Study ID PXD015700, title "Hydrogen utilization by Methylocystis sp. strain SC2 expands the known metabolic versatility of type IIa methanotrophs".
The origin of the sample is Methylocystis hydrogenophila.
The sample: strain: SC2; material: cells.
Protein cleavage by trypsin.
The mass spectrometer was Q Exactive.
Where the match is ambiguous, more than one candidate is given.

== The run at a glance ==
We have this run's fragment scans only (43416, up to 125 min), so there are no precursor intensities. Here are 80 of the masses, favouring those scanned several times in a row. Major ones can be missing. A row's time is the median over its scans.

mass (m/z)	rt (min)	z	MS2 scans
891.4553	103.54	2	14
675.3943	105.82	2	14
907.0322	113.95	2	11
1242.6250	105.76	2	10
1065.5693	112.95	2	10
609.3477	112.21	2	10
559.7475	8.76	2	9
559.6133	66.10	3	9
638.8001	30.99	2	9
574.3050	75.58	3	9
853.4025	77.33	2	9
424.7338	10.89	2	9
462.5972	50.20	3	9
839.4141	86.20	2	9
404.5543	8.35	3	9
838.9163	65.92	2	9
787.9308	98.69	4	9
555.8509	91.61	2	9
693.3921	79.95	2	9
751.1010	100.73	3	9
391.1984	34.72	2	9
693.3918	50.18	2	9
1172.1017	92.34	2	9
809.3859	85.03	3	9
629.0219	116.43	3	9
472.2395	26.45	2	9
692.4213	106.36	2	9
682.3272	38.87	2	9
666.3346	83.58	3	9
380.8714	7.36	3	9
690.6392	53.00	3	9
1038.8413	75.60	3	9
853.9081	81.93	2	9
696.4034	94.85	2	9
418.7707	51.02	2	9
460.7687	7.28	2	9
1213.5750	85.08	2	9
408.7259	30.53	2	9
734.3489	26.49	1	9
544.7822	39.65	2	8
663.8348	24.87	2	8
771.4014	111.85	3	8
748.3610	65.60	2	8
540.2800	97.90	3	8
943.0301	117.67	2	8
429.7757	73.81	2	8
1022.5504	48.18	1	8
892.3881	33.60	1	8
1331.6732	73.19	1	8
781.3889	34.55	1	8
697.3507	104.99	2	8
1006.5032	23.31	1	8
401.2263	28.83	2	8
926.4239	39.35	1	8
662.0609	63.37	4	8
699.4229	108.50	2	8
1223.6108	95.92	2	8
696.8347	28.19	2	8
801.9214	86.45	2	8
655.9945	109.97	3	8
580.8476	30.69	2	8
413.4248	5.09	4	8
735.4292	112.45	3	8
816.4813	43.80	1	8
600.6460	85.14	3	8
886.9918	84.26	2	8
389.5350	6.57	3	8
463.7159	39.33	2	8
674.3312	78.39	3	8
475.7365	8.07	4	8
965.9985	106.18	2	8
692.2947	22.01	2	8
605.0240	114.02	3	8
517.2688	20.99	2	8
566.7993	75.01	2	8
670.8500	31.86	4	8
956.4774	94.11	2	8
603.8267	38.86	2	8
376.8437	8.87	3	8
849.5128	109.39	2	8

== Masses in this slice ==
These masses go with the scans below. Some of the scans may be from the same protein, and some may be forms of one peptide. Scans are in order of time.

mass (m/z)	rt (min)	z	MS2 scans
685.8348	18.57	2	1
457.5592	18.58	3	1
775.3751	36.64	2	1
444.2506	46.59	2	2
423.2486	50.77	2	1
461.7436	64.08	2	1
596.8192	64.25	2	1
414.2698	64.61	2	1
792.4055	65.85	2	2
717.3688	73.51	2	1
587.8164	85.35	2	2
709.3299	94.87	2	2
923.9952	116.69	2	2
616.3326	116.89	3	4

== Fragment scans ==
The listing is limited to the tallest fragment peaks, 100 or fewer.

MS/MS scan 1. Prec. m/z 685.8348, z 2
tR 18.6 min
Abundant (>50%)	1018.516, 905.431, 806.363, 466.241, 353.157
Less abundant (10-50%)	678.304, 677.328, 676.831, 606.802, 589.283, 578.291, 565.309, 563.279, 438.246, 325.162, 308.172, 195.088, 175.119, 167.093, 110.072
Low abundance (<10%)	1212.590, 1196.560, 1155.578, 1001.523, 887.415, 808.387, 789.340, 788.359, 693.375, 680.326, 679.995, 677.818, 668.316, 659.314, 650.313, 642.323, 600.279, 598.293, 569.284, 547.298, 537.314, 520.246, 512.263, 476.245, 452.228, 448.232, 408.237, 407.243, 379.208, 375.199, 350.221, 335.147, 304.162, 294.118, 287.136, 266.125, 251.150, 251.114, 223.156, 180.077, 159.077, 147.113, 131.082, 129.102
Explained peaks:
Imm-H: 110.072
a2: 131.082
b2: 159.077
int. GH-CO: 167.093
y1: 175.119
int. GH: 195.088
int. HL-CO: 223.156
int. HL: 251.150
int. AGH: 266.125
y2-NH3: 287.136
y2: 304.162
int. GHL: 308.172
a4: 325.162
b4-H2O: 335.147
int. HLV: 350.221
b4: 353.157
y3: 375.199
int. AGHL: 379.208
int. GHLV: 407.243
a5: 438.246
b5-H2O: 448.232
b5: 466.241
y4: 476.245
a6: 537.314
b6-H2O: 547.298
y5: 563.279
b6: 565.309
y10-H2O 2+: 569.284
y10 2+: 578.291
y11-NH3 2+: 598.293
y11 2+: 606.802
y12 2+: 642.323
precursor-H2O 2+: 676.831
precursor-NH3 2+: 677.328
y6: 678.304
y7-H2O: 788.359
y7-NH3: 789.340
y7: 806.363
b8: 808.387
y8-H2O: 887.415
y8: 905.431
y9: 1018.516
y10: 1155.578
b12: 1196.560
y11: 1212.590
Candidate: SAGHLVQDSTAER
Chance of being right: 0.99
Other candidates: none found
Source protein: non-specific serine/threonine protein kinase (EHO51_14945, A0A3G8M8V4, Methylocystis rosea)

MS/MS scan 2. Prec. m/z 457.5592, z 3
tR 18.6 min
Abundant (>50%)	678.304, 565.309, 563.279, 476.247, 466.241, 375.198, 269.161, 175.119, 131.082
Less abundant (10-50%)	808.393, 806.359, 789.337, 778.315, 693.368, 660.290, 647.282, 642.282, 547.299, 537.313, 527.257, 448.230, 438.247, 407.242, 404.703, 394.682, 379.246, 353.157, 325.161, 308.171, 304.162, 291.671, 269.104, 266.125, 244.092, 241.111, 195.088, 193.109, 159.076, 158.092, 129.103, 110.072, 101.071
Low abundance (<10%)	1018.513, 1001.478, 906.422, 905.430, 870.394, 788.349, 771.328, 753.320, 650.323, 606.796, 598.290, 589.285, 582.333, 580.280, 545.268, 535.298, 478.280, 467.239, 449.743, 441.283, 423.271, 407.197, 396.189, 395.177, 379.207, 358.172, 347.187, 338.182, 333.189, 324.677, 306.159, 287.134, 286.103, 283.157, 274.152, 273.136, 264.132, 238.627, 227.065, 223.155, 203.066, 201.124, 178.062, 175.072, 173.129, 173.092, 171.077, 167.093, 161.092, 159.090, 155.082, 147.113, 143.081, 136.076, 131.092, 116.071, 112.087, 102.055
The same neutral mass as scan 1, in a different charge state and at about the same time. Recurring here: scan 1's y3, y4, y5, y6, y7, y8, y9 and y11 2+.
Explained peaks:
Imm-Q: 101.071
Imm-E: 102.055
Imm-H: 110.072
Imm-R-NH3: 112.087
a2: 131.082
int. TA-H2O: 155.082
y1-NH3: 158.092
b2: 159.076
int. GH-CO: 167.093
int. TA: 173.092
int. DS-CO: 175.072
y1: 175.119
int. GH: 195.088
int. DS: 203.066
y4 2+: 238.627
int. QD: 244.092
int. AGH: 266.125
y5-H2O 2+: 273.136
b6-H2O 2+: 274.152
b6 2+: 283.157
y2-NH3: 287.134
y2: 304.162
int. GHL: 308.171
a4: 325.161
b7-H2O 2+: 338.182
b7 2+: 347.187
b4: 353.157
y3-NH3: 358.172
y3: 375.198
int. AGHL: 379.207
y7-H2O 2+: 394.682
b8-NH3 2+: 396.189
b8 2+: 404.703
int. GHLV: 407.242
a5: 438.247
b5-H2O: 448.230
b5: 466.241
y4: 476.247
int. HLVQ: 478.280
a6: 537.313
y5-H2O: 545.268
b6-H2O: 547.299
y5: 563.279
b6: 565.309
y11-NH3 2+: 598.290
y11 2+: 606.796
y6-H2O: 660.290
y6: 678.304
b7: 693.368
y7-H2O: 788.349
y7-NH3: 789.337
y7: 806.359
b8: 808.393
y8: 905.430
y9: 1018.513
Candidate: SAGHLVQDSTAER
Chance of being right: 0.99
Other candidates: none found
Source protein: non-specific serine/threonine protein kinase (EHO51_14945, A0A3G8M8V4, Methylocystis rosea)

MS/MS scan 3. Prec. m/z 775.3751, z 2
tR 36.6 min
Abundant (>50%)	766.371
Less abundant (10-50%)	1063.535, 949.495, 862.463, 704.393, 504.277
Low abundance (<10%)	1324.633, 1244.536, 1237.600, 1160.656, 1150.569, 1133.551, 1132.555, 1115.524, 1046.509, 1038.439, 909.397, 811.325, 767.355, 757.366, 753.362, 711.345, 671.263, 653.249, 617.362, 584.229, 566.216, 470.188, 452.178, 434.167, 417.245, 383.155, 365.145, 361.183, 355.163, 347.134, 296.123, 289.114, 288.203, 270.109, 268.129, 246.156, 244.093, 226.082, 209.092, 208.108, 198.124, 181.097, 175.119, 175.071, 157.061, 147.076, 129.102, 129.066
Explained peaks:
int. SS-CO: 147.076
int. SS-H2O: 157.061
int. SS: 175.071
y1: 175.119
a2: 198.124
b2-H2O: 208.108
b2-NH3: 209.092
y2: 288.203
int. SSN: 289.114
b3-NH3: 296.123
b4-NH3: 383.155
y3: 417.245
b5-NH3: 470.188
y4: 504.277
b6-NH3: 584.229
y5: 617.362
b7-NH3: 671.263
y6: 704.393
y14 2+: 711.345
precursor-H2O 2+: 766.371
y8: 862.463
y9: 949.495
y10-NH3: 1046.509
y10: 1063.535
y11-H2O: 1132.555
y11-NH3: 1133.551
y11: 1150.569
y12: 1237.600
b13-H2O: 1244.536
y13: 1324.633
Candidate: QPSSSNSSASISELR
Chance of being right: 0.99
Other candidates: none found
Source protein: non-specific serine/threonine protein kinase (EHO51_14945, A0A3G8M8V4, Methylocystis rosea)

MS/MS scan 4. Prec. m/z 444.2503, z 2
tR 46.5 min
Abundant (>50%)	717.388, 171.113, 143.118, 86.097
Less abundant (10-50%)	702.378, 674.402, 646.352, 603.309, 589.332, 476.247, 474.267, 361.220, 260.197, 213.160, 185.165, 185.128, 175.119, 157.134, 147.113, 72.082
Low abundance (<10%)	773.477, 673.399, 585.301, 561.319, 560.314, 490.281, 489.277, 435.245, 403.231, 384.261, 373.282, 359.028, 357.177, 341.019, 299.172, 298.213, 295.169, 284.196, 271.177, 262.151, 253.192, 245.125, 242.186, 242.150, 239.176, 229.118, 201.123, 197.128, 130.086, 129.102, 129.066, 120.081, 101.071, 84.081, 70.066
Explained peaks:
Imm-V: 72.082
Imm-L/I: 86.097
int. AG-CO: 101.071
int. AG: 129.066
a2: 143.118
int. LA-CO: 157.134
b2: 171.113
y1: 175.119
int. LA: 185.128
int. LD-CO: 201.123
int. LD: 229.118
b3: 242.150
y2-NH3: 245.125
y2: 262.151
a4: 271.177
y5 2+: 295.169
b4: 299.172
int. AGLD: 357.177
y3: 361.220
precursor-H2O 2+: 435.245
y4: 476.247
y5: 589.332
y6: 646.352
y7: 717.388
Candidate: GLAGLDVSR
Chance of being right: 0.99
Other candidates: none found
Source protein: non-specific serine/threonine protein kinase (EHO51_14945, A0A3G8M8V4, Methylocystis rosea)

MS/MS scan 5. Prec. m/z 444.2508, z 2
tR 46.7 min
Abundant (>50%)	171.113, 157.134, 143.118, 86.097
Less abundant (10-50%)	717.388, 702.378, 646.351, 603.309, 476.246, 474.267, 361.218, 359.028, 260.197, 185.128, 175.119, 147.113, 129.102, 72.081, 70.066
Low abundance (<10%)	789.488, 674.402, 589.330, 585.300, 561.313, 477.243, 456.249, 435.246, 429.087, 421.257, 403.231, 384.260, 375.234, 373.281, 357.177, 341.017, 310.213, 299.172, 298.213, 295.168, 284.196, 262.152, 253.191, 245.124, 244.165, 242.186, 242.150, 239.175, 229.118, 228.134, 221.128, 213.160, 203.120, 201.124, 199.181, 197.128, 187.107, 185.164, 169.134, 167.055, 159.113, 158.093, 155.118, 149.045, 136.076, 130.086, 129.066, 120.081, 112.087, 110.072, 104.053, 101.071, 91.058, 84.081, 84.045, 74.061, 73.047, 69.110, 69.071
Same precursor as scan 4 and at about the same time. Shared peaks include scan 4's y1, y2, y3, y4, y5, y5 2+, y6 and y7.
Explained peaks:
Imm-V: 72.081
Imm-L/I: 86.097
int. AG-CO: 101.071
Imm-R-NH3: 112.087
int. AG: 129.066
a2: 143.118
int. LA-CO: 157.134
y1-NH3: 158.093
int. VS-CO: 159.113
b2: 171.113
y1: 175.119
int. LA: 185.128
int. VS: 187.107
int. LD-CO: 201.124
int. LD: 229.118
b3: 242.150
y2-NH3: 245.124
y2: 262.152
y5 2+: 295.168
b4: 299.172
int. AGLD: 357.177
y3: 361.218
precursor-H2O 2+: 435.246
y4: 476.246
y5: 589.330
y6: 646.351
y7: 717.388
Candidate: GLAGLDVSR
Chance of being right: 0.99
Other candidates: none found
Source protein: non-specific serine/threonine protein kinase (EHO51_14945, A0A3G8M8V4, Methylocystis rosea)

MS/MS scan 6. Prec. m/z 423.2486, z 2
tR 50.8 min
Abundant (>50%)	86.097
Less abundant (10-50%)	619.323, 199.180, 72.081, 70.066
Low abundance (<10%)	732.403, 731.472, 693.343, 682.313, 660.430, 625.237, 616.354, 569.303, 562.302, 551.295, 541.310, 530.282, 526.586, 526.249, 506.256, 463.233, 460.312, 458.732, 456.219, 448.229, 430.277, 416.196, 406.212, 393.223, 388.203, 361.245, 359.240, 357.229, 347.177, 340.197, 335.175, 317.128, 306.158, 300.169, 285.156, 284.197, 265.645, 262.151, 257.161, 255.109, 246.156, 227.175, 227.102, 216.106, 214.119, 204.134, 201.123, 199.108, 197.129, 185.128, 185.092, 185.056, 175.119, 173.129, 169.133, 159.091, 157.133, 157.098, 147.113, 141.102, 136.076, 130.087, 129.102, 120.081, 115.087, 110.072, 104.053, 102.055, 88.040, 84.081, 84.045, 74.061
Explained peaks:
Imm-V: 72.081
Imm-K-NH3: 84.081
Imm-L/I: 86.097
Imm-M: 104.053
y1-H2O: 129.102
y1-NH3: 130.087
y1: 147.113
int. GV: 157.098
a2: 199.180
y2: 204.134
int. GVG: 214.119
b2: 227.175
b3: 284.197
int. GVGA: 285.156
int. GAMG: 317.128
y3: 335.175
y4-H2O: 388.203
y4: 406.212
y5: 463.233
y6: 562.302
y7: 619.323
y8: 732.403
Candidate: LLGVGAMGK
Chance of being right: 0.99
Other candidates: none found
Source protein: non-specific serine/threonine protein kinase (EHO51_14945, A0A3G8M8V4, Methylocystis rosea)

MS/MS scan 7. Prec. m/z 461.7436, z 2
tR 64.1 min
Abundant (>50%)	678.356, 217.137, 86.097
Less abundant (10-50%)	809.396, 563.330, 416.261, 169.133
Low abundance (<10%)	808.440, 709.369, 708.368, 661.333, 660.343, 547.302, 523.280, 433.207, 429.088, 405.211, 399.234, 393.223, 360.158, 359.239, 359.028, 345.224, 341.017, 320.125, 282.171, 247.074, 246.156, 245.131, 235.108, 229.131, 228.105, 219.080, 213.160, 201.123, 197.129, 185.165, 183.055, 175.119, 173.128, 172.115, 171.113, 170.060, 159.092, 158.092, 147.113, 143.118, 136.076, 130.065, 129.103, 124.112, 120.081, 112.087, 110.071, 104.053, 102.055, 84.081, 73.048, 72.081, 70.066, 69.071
Explained peaks:
Imm-L/I: 86.097
Imm-M: 104.053
Imm-R-NH3: 112.087
Imm-F: 120.081
int. GI-CO: 143.118
y1-NH3: 158.092
int. GI: 171.113
y1: 175.119
a2: 217.137
int. MD-CO: 219.080
y2-NH3: 229.131
b2: 245.131
y2: 246.156
int. MD: 247.074
y5 2+: 282.171
int. DFG: 320.125
y3: 359.239
b3: 360.158
y4-NH3: 399.234
y4: 416.261
int. DFGI: 433.207
y5: 563.330
y6-H2O: 660.343
y6-NH3: 661.333
y6: 678.356
y7: 809.396
Candidate: IMDFGIAR
Chance of being right: 0.99
Other candidates: none found
Source protein: non-specific serine/threonine protein kinase (EHO51_14945, A0A3G8M8V4, Methylocystis rosea)

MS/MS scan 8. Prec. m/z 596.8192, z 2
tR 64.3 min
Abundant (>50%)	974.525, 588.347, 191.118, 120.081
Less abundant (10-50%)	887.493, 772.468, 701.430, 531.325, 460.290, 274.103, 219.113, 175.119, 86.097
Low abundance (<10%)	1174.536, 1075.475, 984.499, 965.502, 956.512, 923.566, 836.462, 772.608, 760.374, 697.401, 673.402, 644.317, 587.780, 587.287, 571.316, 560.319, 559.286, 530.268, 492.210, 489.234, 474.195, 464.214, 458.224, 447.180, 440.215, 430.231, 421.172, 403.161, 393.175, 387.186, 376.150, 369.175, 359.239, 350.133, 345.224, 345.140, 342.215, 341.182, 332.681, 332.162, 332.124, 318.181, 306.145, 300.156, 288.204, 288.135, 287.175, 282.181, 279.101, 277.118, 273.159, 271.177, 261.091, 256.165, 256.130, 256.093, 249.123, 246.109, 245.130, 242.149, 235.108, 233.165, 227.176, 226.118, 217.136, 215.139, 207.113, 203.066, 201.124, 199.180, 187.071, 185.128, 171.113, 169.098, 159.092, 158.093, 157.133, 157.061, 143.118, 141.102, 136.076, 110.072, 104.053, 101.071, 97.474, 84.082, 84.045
Explained peaks:
Imm-L/I: 86.097
Imm-F: 120.081
int. LG-CO: 143.118
int. AL-CO: 157.133
y1-NH3: 158.093
int. LG: 171.113
y1: 175.119
int. AL: 185.128
int. DA: 187.071
a2: 191.118
int. SD: 203.066
int. FS-CO: 207.113
b2: 219.113
int. FS: 235.108
int. ALG: 242.149
int. SDA-H2O: 256.093
y2-NH3: 271.177
int. SDA: 274.103
b3-H2O: 288.135
y2: 288.204
int. DAL: 300.156
b3: 306.145
int. FSD-H2O: 332.124
y3-NH3: 342.215
int. FSD: 350.133
y3: 359.239
int. SDAL: 387.186
a4: 393.175
b4-H2O: 403.161
b4: 421.172
y4: 460.290
a5: 464.214
b5-H2O: 474.195
b5: 492.210
y5: 531.325
y6-NH3: 571.316
b6-H2O: 587.287
y6: 588.347
y7: 701.430
y8: 772.468
y9: 887.493
y10-H2O: 956.512
y10: 974.525
Candidate: AFSDALGATALR
Chance of being right: 0.99
Other candidates: none found
Source protein: non-specific serine/threonine protein kinase (EHO51_14945, A0A3G8M8V4, Methylocystis rosea)
Probably co-isolated: ILEYLAVQSR (2+), giving b2 227.176, y5 560.319, y6 673.402, y7 836.462, y8 965.502

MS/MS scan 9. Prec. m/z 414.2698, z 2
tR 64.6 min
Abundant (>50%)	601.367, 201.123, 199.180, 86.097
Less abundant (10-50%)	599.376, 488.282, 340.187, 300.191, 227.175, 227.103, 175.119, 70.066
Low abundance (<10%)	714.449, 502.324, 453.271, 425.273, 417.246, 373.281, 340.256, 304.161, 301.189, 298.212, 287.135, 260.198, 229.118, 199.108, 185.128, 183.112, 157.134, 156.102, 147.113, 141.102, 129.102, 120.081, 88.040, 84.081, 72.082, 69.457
Explained peaks:
Imm-L/I: 86.097
int. LA-CO: 157.134
y1: 175.119
int. LA: 185.128
a2: 199.180
b2: 227.175
y2-NH3: 287.135
int. LLA: 298.212
y5 2+: 301.189
y2: 304.161
b3: 340.256
y3: 417.246
y4: 488.282
y5: 601.367
y6: 714.449
Candidate: LLLAIER
Chance of being right: 0.99
Other candidates: none found
Source protein: Acyl carrier protein (EHO51_07700, A0A3G8M3V0, Methylocystis rosea)

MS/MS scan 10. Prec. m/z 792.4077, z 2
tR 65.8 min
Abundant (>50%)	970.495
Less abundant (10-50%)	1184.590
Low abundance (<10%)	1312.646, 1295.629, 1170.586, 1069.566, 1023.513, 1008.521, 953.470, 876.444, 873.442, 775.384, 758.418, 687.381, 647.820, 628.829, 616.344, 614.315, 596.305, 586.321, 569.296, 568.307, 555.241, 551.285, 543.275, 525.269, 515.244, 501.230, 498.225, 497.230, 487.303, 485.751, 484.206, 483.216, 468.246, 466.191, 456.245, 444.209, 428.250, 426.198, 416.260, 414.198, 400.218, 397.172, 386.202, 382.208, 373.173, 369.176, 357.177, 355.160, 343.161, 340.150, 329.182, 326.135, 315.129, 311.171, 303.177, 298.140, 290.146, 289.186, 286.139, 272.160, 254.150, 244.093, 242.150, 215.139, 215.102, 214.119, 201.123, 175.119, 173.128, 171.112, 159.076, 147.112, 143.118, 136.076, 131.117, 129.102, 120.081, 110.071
Explained peaks:
b2: 159.076
int. SL-CO: 173.128
y1: 175.119
int. SL: 201.123
int. DV: 215.102
int. LQ: 242.150
int. QD: 244.093
b3-H2O: 254.150
b3: 272.160
y2: 303.177
int. SLQ-H2O: 311.171
int. SLQ: 329.182
int. QDV: 343.161
int. PDAA: 355.160
int. LQD: 357.177
b4-H2O: 382.208
b4: 400.218
y3: 416.260
int. SLQD: 444.209
int. LQDV: 456.245
int. PDAAE: 484.206
y9 2+: 485.751
y4: 487.303
b5-H2O: 497.230
b5-NH3: 498.225
b5: 515.244
int. PDAAEA: 555.241
a6: 586.321
b6-H2O: 596.305
b6: 614.315
y5: 616.344
y12-H2O 2+: 647.820
y6: 687.381
y7: 758.418
y8: 873.442
y9-NH3: 953.470
y9: 970.495
y10: 1069.566
y11: 1184.590
y12-NH3: 1295.629
y12: 1312.646
Candidate: ASLQDVPDAAEALQR
Chance of being right: 0.99
Other candidates: none found
Source protein: non-specific serine/threonine protein kinase (EHO51_14945, A0A3G8M8V4, Methylocystis rosea)

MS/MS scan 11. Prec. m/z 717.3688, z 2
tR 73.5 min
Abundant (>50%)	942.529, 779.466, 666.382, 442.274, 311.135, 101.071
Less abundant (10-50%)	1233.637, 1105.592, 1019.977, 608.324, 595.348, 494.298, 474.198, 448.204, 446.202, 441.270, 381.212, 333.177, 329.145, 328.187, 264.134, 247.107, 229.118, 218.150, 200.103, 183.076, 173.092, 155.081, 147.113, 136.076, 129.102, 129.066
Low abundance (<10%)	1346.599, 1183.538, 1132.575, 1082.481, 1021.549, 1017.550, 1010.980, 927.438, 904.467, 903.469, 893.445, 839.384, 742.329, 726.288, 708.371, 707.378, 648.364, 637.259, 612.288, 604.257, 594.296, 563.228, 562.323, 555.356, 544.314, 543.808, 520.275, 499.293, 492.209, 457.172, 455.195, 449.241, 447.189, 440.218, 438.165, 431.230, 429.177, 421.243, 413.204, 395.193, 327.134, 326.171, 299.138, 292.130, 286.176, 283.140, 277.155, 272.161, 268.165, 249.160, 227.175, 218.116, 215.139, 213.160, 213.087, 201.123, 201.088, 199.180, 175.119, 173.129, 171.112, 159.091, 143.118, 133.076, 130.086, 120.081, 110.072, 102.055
Explained peaks:
Imm-Q: 101.071
a1: 102.055
y1-H2O: 129.102
y1-NH3: 130.086
Imm-Y: 136.076
y1: 147.113
a2: 173.092
b2-H2O: 183.076
int. AQ: 200.103
b2: 201.088
y2-NH3: 201.123
int. TL: 215.139
y2: 218.150
int. YL-CO: 249.160
int. QY-CO: 264.134
int. LAT-H2O: 268.165
int. YL: 277.155
int. LAT: 286.176
int. QY: 292.130
int. YY-CO: 299.138
b3-H2O: 311.135
int. YY: 327.134
b3: 329.145
y3: 381.212
int. YYL: 440.218
int. YLAT: 449.241
int. QYY: 455.195
b4-H2O: 474.198
b4: 492.209
y4: 494.298
y5: 595.348
y10-H2O 2+: 608.324
b5-H2O: 637.259
y6: 666.382
y7: 779.466
y8: 942.529
y9: 1105.592
Candidate: EAQYYLATLYAK
Chance of being right: 0.99
Other candidates: none found
Source protein: non-specific serine/threonine protein kinase (EHO51_14945, A0A3G8M8V4, Methylocystis rosea)

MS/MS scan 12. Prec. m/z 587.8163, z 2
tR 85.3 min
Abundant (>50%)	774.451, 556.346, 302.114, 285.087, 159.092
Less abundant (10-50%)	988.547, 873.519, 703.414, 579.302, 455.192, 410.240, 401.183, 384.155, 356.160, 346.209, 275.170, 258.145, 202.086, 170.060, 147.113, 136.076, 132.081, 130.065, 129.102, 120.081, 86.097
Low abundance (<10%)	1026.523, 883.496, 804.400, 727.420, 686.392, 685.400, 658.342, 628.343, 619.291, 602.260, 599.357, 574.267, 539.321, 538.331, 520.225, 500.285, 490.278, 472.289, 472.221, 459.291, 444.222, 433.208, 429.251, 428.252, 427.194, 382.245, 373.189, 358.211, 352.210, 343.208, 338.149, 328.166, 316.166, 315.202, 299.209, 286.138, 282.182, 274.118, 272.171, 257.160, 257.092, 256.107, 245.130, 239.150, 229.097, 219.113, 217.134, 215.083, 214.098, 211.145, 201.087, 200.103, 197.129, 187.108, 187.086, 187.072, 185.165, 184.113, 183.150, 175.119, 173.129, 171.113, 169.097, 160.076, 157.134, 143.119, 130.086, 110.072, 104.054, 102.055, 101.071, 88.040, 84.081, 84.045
Explained peaks:
Imm-Q-NH3: 84.045
Imm-K-NH3: 84.081
Imm-L/I: 86.097
Imm-D: 88.040
Imm-Q: 101.071
Imm-F: 120.081
y1-H2O: 129.102
y1-NH3: 130.086
int. VA-CO: 143.119
y1: 147.113
Imm-W: 159.092
int. VA: 171.113
int. PL-CO: 183.150
int. AQ: 200.103
int. PL: 211.145
int. FP-CO: 217.134
int. AF: 219.113
int. FP: 245.130
y2-H2O: 257.160
y2-NH3: 258.145
a2: 274.118
y2: 275.170
int. PLA: 282.182
int. DVA: 286.138
b2: 302.114
int. AFP: 316.166
y3: 346.209
y6 2+: 352.210
int. FPL: 358.211
a3: 373.189
b3: 401.183
int. PLAQ: 410.240
int. AFPL: 429.251
int. DVAF: 433.208
a4: 444.222
y4: 459.291
b4: 472.221
y5-NH3: 539.321
y5: 556.346
precursor-NH3 2+: 579.302
b5: 619.291
y6-NH3: 686.392
y6: 703.414
y7: 774.451
y8: 873.519
y9: 988.547
Candidate: WDVAFPLAQK
Chance of being right: 0.99
Other candidates: none found
Source protein: non-specific serine/threonine protein kinase (EHO51_14945, A0A3G8M8V4, Methylocystis rosea)

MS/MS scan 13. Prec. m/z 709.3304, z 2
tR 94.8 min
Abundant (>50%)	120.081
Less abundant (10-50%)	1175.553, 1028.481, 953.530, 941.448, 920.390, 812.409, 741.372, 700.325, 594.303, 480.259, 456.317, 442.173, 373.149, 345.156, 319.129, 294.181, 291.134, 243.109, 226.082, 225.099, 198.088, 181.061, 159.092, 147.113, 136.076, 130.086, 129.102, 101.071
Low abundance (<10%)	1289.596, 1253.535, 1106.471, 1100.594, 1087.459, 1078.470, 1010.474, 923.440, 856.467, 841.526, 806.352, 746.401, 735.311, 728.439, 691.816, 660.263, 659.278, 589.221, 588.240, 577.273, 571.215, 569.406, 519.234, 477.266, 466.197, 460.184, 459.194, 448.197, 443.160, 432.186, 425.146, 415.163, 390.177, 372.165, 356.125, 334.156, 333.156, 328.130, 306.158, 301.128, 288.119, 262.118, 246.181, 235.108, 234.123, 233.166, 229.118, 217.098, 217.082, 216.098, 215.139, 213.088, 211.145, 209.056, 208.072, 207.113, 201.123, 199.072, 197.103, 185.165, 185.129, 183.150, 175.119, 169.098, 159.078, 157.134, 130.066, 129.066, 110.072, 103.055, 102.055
Explained peaks:
a1: 101.071
Imm-E: 102.055
Imm-F: 120.081
y1-H2O: 129.102
y1-NH3: 130.086
y1: 147.113
Imm-W: 159.092
int. SE-H2O: 199.072
int. FS-CO: 207.113
int. SE: 217.082
int. FS-H2O: 217.098
b2-H2O: 225.099
b2-NH3: 226.082
int. NF-CO: 234.123
int. FS: 235.108
b2: 243.109
int. NF: 262.118
int. SEA: 288.119
y2: 294.181
int. NW: 301.128
int. WF-CO: 306.158
int. AFN: 333.156
int. WF: 334.156
b3-H2O: 372.165
b3-NH3: 373.149
b3: 390.177
int. FNW: 448.197
b4-H2O: 459.194
b4-NH3: 460.184
y3: 480.259
int. AFNW: 519.234
y4-NH3: 577.273
b5-H2O: 588.240
b5-NH3: 589.221
y4: 594.303
b6-H2O: 659.278
b6-NH3: 660.263
precursor-H2O 2+: 700.325
y5: 741.372
b7-H2O: 806.352
y6: 812.409
b8-H2O: 920.390
y7-H2O: 923.440
y7: 941.448
y8-H2O: 1010.474
y8: 1028.481
b9-H2O: 1106.471
y9: 1175.553
b10-H2O: 1253.535
y10: 1289.596
Candidate: QNFSEAFNWFK
Chance of being right: 0.99
Other candidates: none found
Source protein: non-specific serine/threonine protein kinase (EHO51_14945, A0A3G8M8V4, Methylocystis rosea)

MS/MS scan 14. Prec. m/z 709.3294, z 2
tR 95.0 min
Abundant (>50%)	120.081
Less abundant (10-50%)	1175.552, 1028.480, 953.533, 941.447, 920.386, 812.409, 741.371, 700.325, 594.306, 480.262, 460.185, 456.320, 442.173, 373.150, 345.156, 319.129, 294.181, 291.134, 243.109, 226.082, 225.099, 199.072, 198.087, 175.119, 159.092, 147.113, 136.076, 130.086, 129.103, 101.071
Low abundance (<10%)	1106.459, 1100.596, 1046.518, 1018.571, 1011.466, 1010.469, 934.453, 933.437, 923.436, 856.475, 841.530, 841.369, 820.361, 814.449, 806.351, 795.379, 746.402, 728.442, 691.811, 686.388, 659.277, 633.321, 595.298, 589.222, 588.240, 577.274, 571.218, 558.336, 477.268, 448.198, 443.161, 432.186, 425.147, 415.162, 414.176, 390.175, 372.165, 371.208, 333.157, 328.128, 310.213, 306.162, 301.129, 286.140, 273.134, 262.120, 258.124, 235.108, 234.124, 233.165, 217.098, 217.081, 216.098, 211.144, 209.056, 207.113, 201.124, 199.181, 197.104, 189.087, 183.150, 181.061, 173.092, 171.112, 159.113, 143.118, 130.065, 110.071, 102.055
Same precursor as scan 13 and at about the same time. The peaks in common include scan 13's y2, y3, y4, y5, y6, y7, y8 and y9.
Explained peaks:
a1: 101.071
Imm-E: 102.055
Imm-F: 120.081
y1-H2O: 129.103
y1-NH3: 130.086
y1: 147.113
Imm-W: 159.092
int. SE-CO: 189.087
int. SE-H2O: 199.072
int. FS-CO: 207.113
int. SE: 217.081
int. FS-H2O: 217.098
b2-H2O: 225.099
b2-NH3: 226.082
int. NF-CO: 234.124
int. FS: 235.108
b2: 243.109
int. NF: 262.120
int. NW-CO: 273.134
y2: 294.181
int. NW: 301.129
int. AFN: 333.157
b3-H2O: 372.165
b3-NH3: 373.150
b3: 390.175
int. FNW: 448.198
b4-NH3: 460.185
y3: 480.262
y4-NH3: 577.274
b5-H2O: 588.240
b5-NH3: 589.222
y4: 594.306
b6-H2O: 659.277
precursor-H2O 2+: 700.325
y5: 741.371
y6-NH3: 795.379
b7-H2O: 806.351
y6: 812.409
b8-H2O: 920.386
y7-H2O: 923.436
y7: 941.447
y8-H2O: 1010.469
y8-NH3: 1011.466
y8: 1028.480
b9-H2O: 1106.459
y9: 1175.552
Candidate: QNFSEAFNWFK
Chance of being right: 0.99
Other candidates: none found
Source protein: non-specific serine/threonine protein kinase (EHO51_14945, A0A3G8M8V4, Methylocystis rosea)

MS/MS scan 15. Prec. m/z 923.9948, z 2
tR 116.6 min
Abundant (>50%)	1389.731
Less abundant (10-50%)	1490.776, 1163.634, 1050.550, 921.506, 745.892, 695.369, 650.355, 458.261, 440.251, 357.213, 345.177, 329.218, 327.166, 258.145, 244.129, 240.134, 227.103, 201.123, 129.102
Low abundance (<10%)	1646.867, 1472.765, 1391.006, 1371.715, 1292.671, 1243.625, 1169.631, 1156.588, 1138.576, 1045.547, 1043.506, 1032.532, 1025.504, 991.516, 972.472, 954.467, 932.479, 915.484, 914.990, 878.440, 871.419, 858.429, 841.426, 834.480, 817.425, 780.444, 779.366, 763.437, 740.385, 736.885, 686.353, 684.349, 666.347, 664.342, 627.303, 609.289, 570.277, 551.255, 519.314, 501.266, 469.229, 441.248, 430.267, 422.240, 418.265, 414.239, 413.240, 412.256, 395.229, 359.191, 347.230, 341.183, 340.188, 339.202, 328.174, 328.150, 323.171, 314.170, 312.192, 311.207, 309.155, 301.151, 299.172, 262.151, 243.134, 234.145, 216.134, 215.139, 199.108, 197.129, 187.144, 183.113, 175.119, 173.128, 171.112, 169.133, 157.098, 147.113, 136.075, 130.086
Explained peaks:
y1-H2O: 129.102
y1-NH3: 130.086
y1: 147.113
int. GV: 157.098
int. TP-CO: 171.112
a2: 173.128
b2-H2O: 183.113
int. TP: 199.108
b2: 201.123
int. EI-CO: 215.139
y2-H2O: 216.134
int. PE: 227.103
y2: 234.145
b3-H2O: 240.134
int. EI: 243.134
int. SGV: 244.129
b3: 258.145
int. TPE: 328.150
y3-H2O: 329.218
b4-H2O: 339.202
int. PEI: 340.188
int. SGVT: 345.177
y3: 347.230
b4: 357.213
y4: 418.265
a5: 430.267
b5-H2O: 440.251
b5: 458.261
int. PEIE: 469.229
y5: 519.314
int. PEIESA: 627.303
y6: 650.355
b7-H2O: 666.347
y13 2+: 695.369
y14-H2O 2+: 736.885
y14 2+: 745.892
y7: 763.437
y8: 834.480
precursor-H2O 2+: 914.990
precursor-NH3 2+: 915.484
y9: 921.506
y10-H2O: 1032.532
y10: 1050.550
y11: 1163.634
y12: 1292.671
y13-H2O: 1371.715
y13: 1389.731
y14-H2O: 1472.765
y14: 1490.776
y16: 1646.867
Candidate: ISGVTPEIESAIMTALSK
Chance of being right: 0.99
Other candidates: none found
Source protein: non-specific serine/threonine protein kinase (EHO51_14945, A0A3G8M8V4, Methylocystis rosea)

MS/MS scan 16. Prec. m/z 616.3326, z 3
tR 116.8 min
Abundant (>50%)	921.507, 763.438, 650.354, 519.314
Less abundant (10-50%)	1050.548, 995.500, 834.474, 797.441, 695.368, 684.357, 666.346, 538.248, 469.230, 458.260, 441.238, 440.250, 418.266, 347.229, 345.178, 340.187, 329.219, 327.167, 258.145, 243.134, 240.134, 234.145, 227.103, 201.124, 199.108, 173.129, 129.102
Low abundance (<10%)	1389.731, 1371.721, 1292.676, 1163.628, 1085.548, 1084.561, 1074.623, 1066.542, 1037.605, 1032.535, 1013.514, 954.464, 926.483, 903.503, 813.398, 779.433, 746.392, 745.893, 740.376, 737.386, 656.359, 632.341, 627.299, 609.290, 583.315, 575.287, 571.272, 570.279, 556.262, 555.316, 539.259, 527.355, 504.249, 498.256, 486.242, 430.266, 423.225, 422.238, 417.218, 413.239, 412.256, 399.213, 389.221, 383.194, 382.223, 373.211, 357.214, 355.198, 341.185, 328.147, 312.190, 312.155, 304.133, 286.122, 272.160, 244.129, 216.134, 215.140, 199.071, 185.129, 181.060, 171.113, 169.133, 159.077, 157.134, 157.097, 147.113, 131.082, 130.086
The same neutral mass as scan 15, at another charge and at about the same time. Recurring here: scan 15's y8, y9, y10, y11, y12, y13, y13 2+ and y14 2+.
Explained peaks:
y1-H2O: 129.102
y1-NH3: 130.086
int. SA-CO: 131.082
y1: 147.113
int. GV: 157.097
int. AI-CO: 157.134
int. SA: 159.077
int. TP-CO: 171.113
a2: 173.129
int. AI: 185.129
int. TP: 199.108
b2: 201.124
int. EI-CO: 215.140
y2-H2O: 216.134
int. PE: 227.103
y2: 234.145
b3-H2O: 240.134
int. EI: 243.134
int. SGV: 244.129
b3: 258.145
int. SAI: 272.160
int. MTA-H2O: 286.122
int. MTA: 304.133
y3-H2O: 329.219
int. PEI: 340.187
int. SGVT: 345.178
y3: 347.229
int. GVTP: 355.198
b4: 357.214
int. TALS: 373.211
y7 2+: 382.223
int. AIMT: 417.218
y4: 418.266
a5: 430.266
b5-H2O: 440.250
int. TPEI: 441.238
b5: 458.260
int. PEIE: 469.230
y5: 519.314
b6: 555.316
int. PEIES: 556.262
int. PEIESA: 627.299
y6-H2O: 632.341
y6: 650.354
a7: 656.359
b7-H2O: 666.346
b7: 684.357
y13 2+: 695.368
y14-NH3 2+: 737.386
y14 2+: 745.893
y14 2+ iso1: 746.392
y7: 763.438
b8-H2O: 779.433
b8: 797.441
y8: 834.474
y9-H2O: 903.503
y9: 921.507
b9: 926.483
b10-H2O: 995.500
b10: 1013.514
y10-H2O: 1032.535
y10: 1050.548
b11-H2O: 1066.542
b11: 1084.561
y11: 1163.628
y12: 1292.676
y13-H2O: 1371.721
y13: 1389.731
Candidate: ISGVTPEIESAIMTALSK
Chance of being right: 0.99
Other candidates: none found
Source protein: non-specific serine/threonine protein kinase (EHO51_14945, A0A3G8M8V4, Methylocystis rosea)

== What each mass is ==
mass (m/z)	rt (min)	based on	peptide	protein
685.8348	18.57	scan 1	SAGHLVQDSTAER	non-specific serine/threonine protein kinase (A0A3G8M8V4)
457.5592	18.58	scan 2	SAGHLVQDSTAER	non-specific serine/threonine protein kinase (A0A3G8M8V4)
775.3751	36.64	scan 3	QPSSSNSSASISELR	non-specific serine/threonine protein kinase (A0A3G8M8V4)
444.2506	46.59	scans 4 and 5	GLAGLDVSR	non-specific serine/threonine protein kinase (A0A3G8M8V4)
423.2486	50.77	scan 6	LLGVGAMGK	non-specific serine/threonine protein kinase (A0A3G8M8V4)
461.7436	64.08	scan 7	IMDFGIAR	non-specific serine/threonine protein kinase (A0A3G8M8V4)
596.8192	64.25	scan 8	AFSDALGATALR	non-specific serine/threonine protein kinase (A0A3G8M8V4)
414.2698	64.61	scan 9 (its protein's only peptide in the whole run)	LLLAIER	Acyl carrier protein (A0A3G8M3V0) (rests on one peptide)
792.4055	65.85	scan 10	ASLQDVPDAAEALQR	non-specific serine/threonine protein kinase (A0A3G8M8V4)
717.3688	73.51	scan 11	EAQYYLATLYAK	non-specific serine/threonine protein kinase (A0A3G8M8V4)
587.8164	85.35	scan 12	WDVAFPLAQK	non-specific serine/threonine protein kinase (A0A3G8M8V4)
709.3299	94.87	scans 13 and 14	QNFSEAFNWFK	non-specific serine/threonine protein kinase (A0A3G8M8V4)
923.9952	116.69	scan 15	ISGVTPEIESAIMTALSK	non-specific serine/threonine protein kinase (A0A3G8M8V4)
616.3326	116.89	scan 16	ISGVTPEIESAIMTALSK	non-specific serine/threonine protein kinase (A0A3G8M8V4)

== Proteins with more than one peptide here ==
- Scans 1, 2, 3, 4, 5, 6, 7, 8, 10, 11, 12, 13, 14, 15 and 16: 11 peptides of non-specific serine/threonine protein kinase (EHO51_14945, A0A3G8M8V4, Methylocystis rosea). These scans cover residues 15-23, 150-157, 234-251, 262-273, 282-294, 404-418, 427-436, 444-455, 460-470, 529-537 and 547-561 of its 569 residues.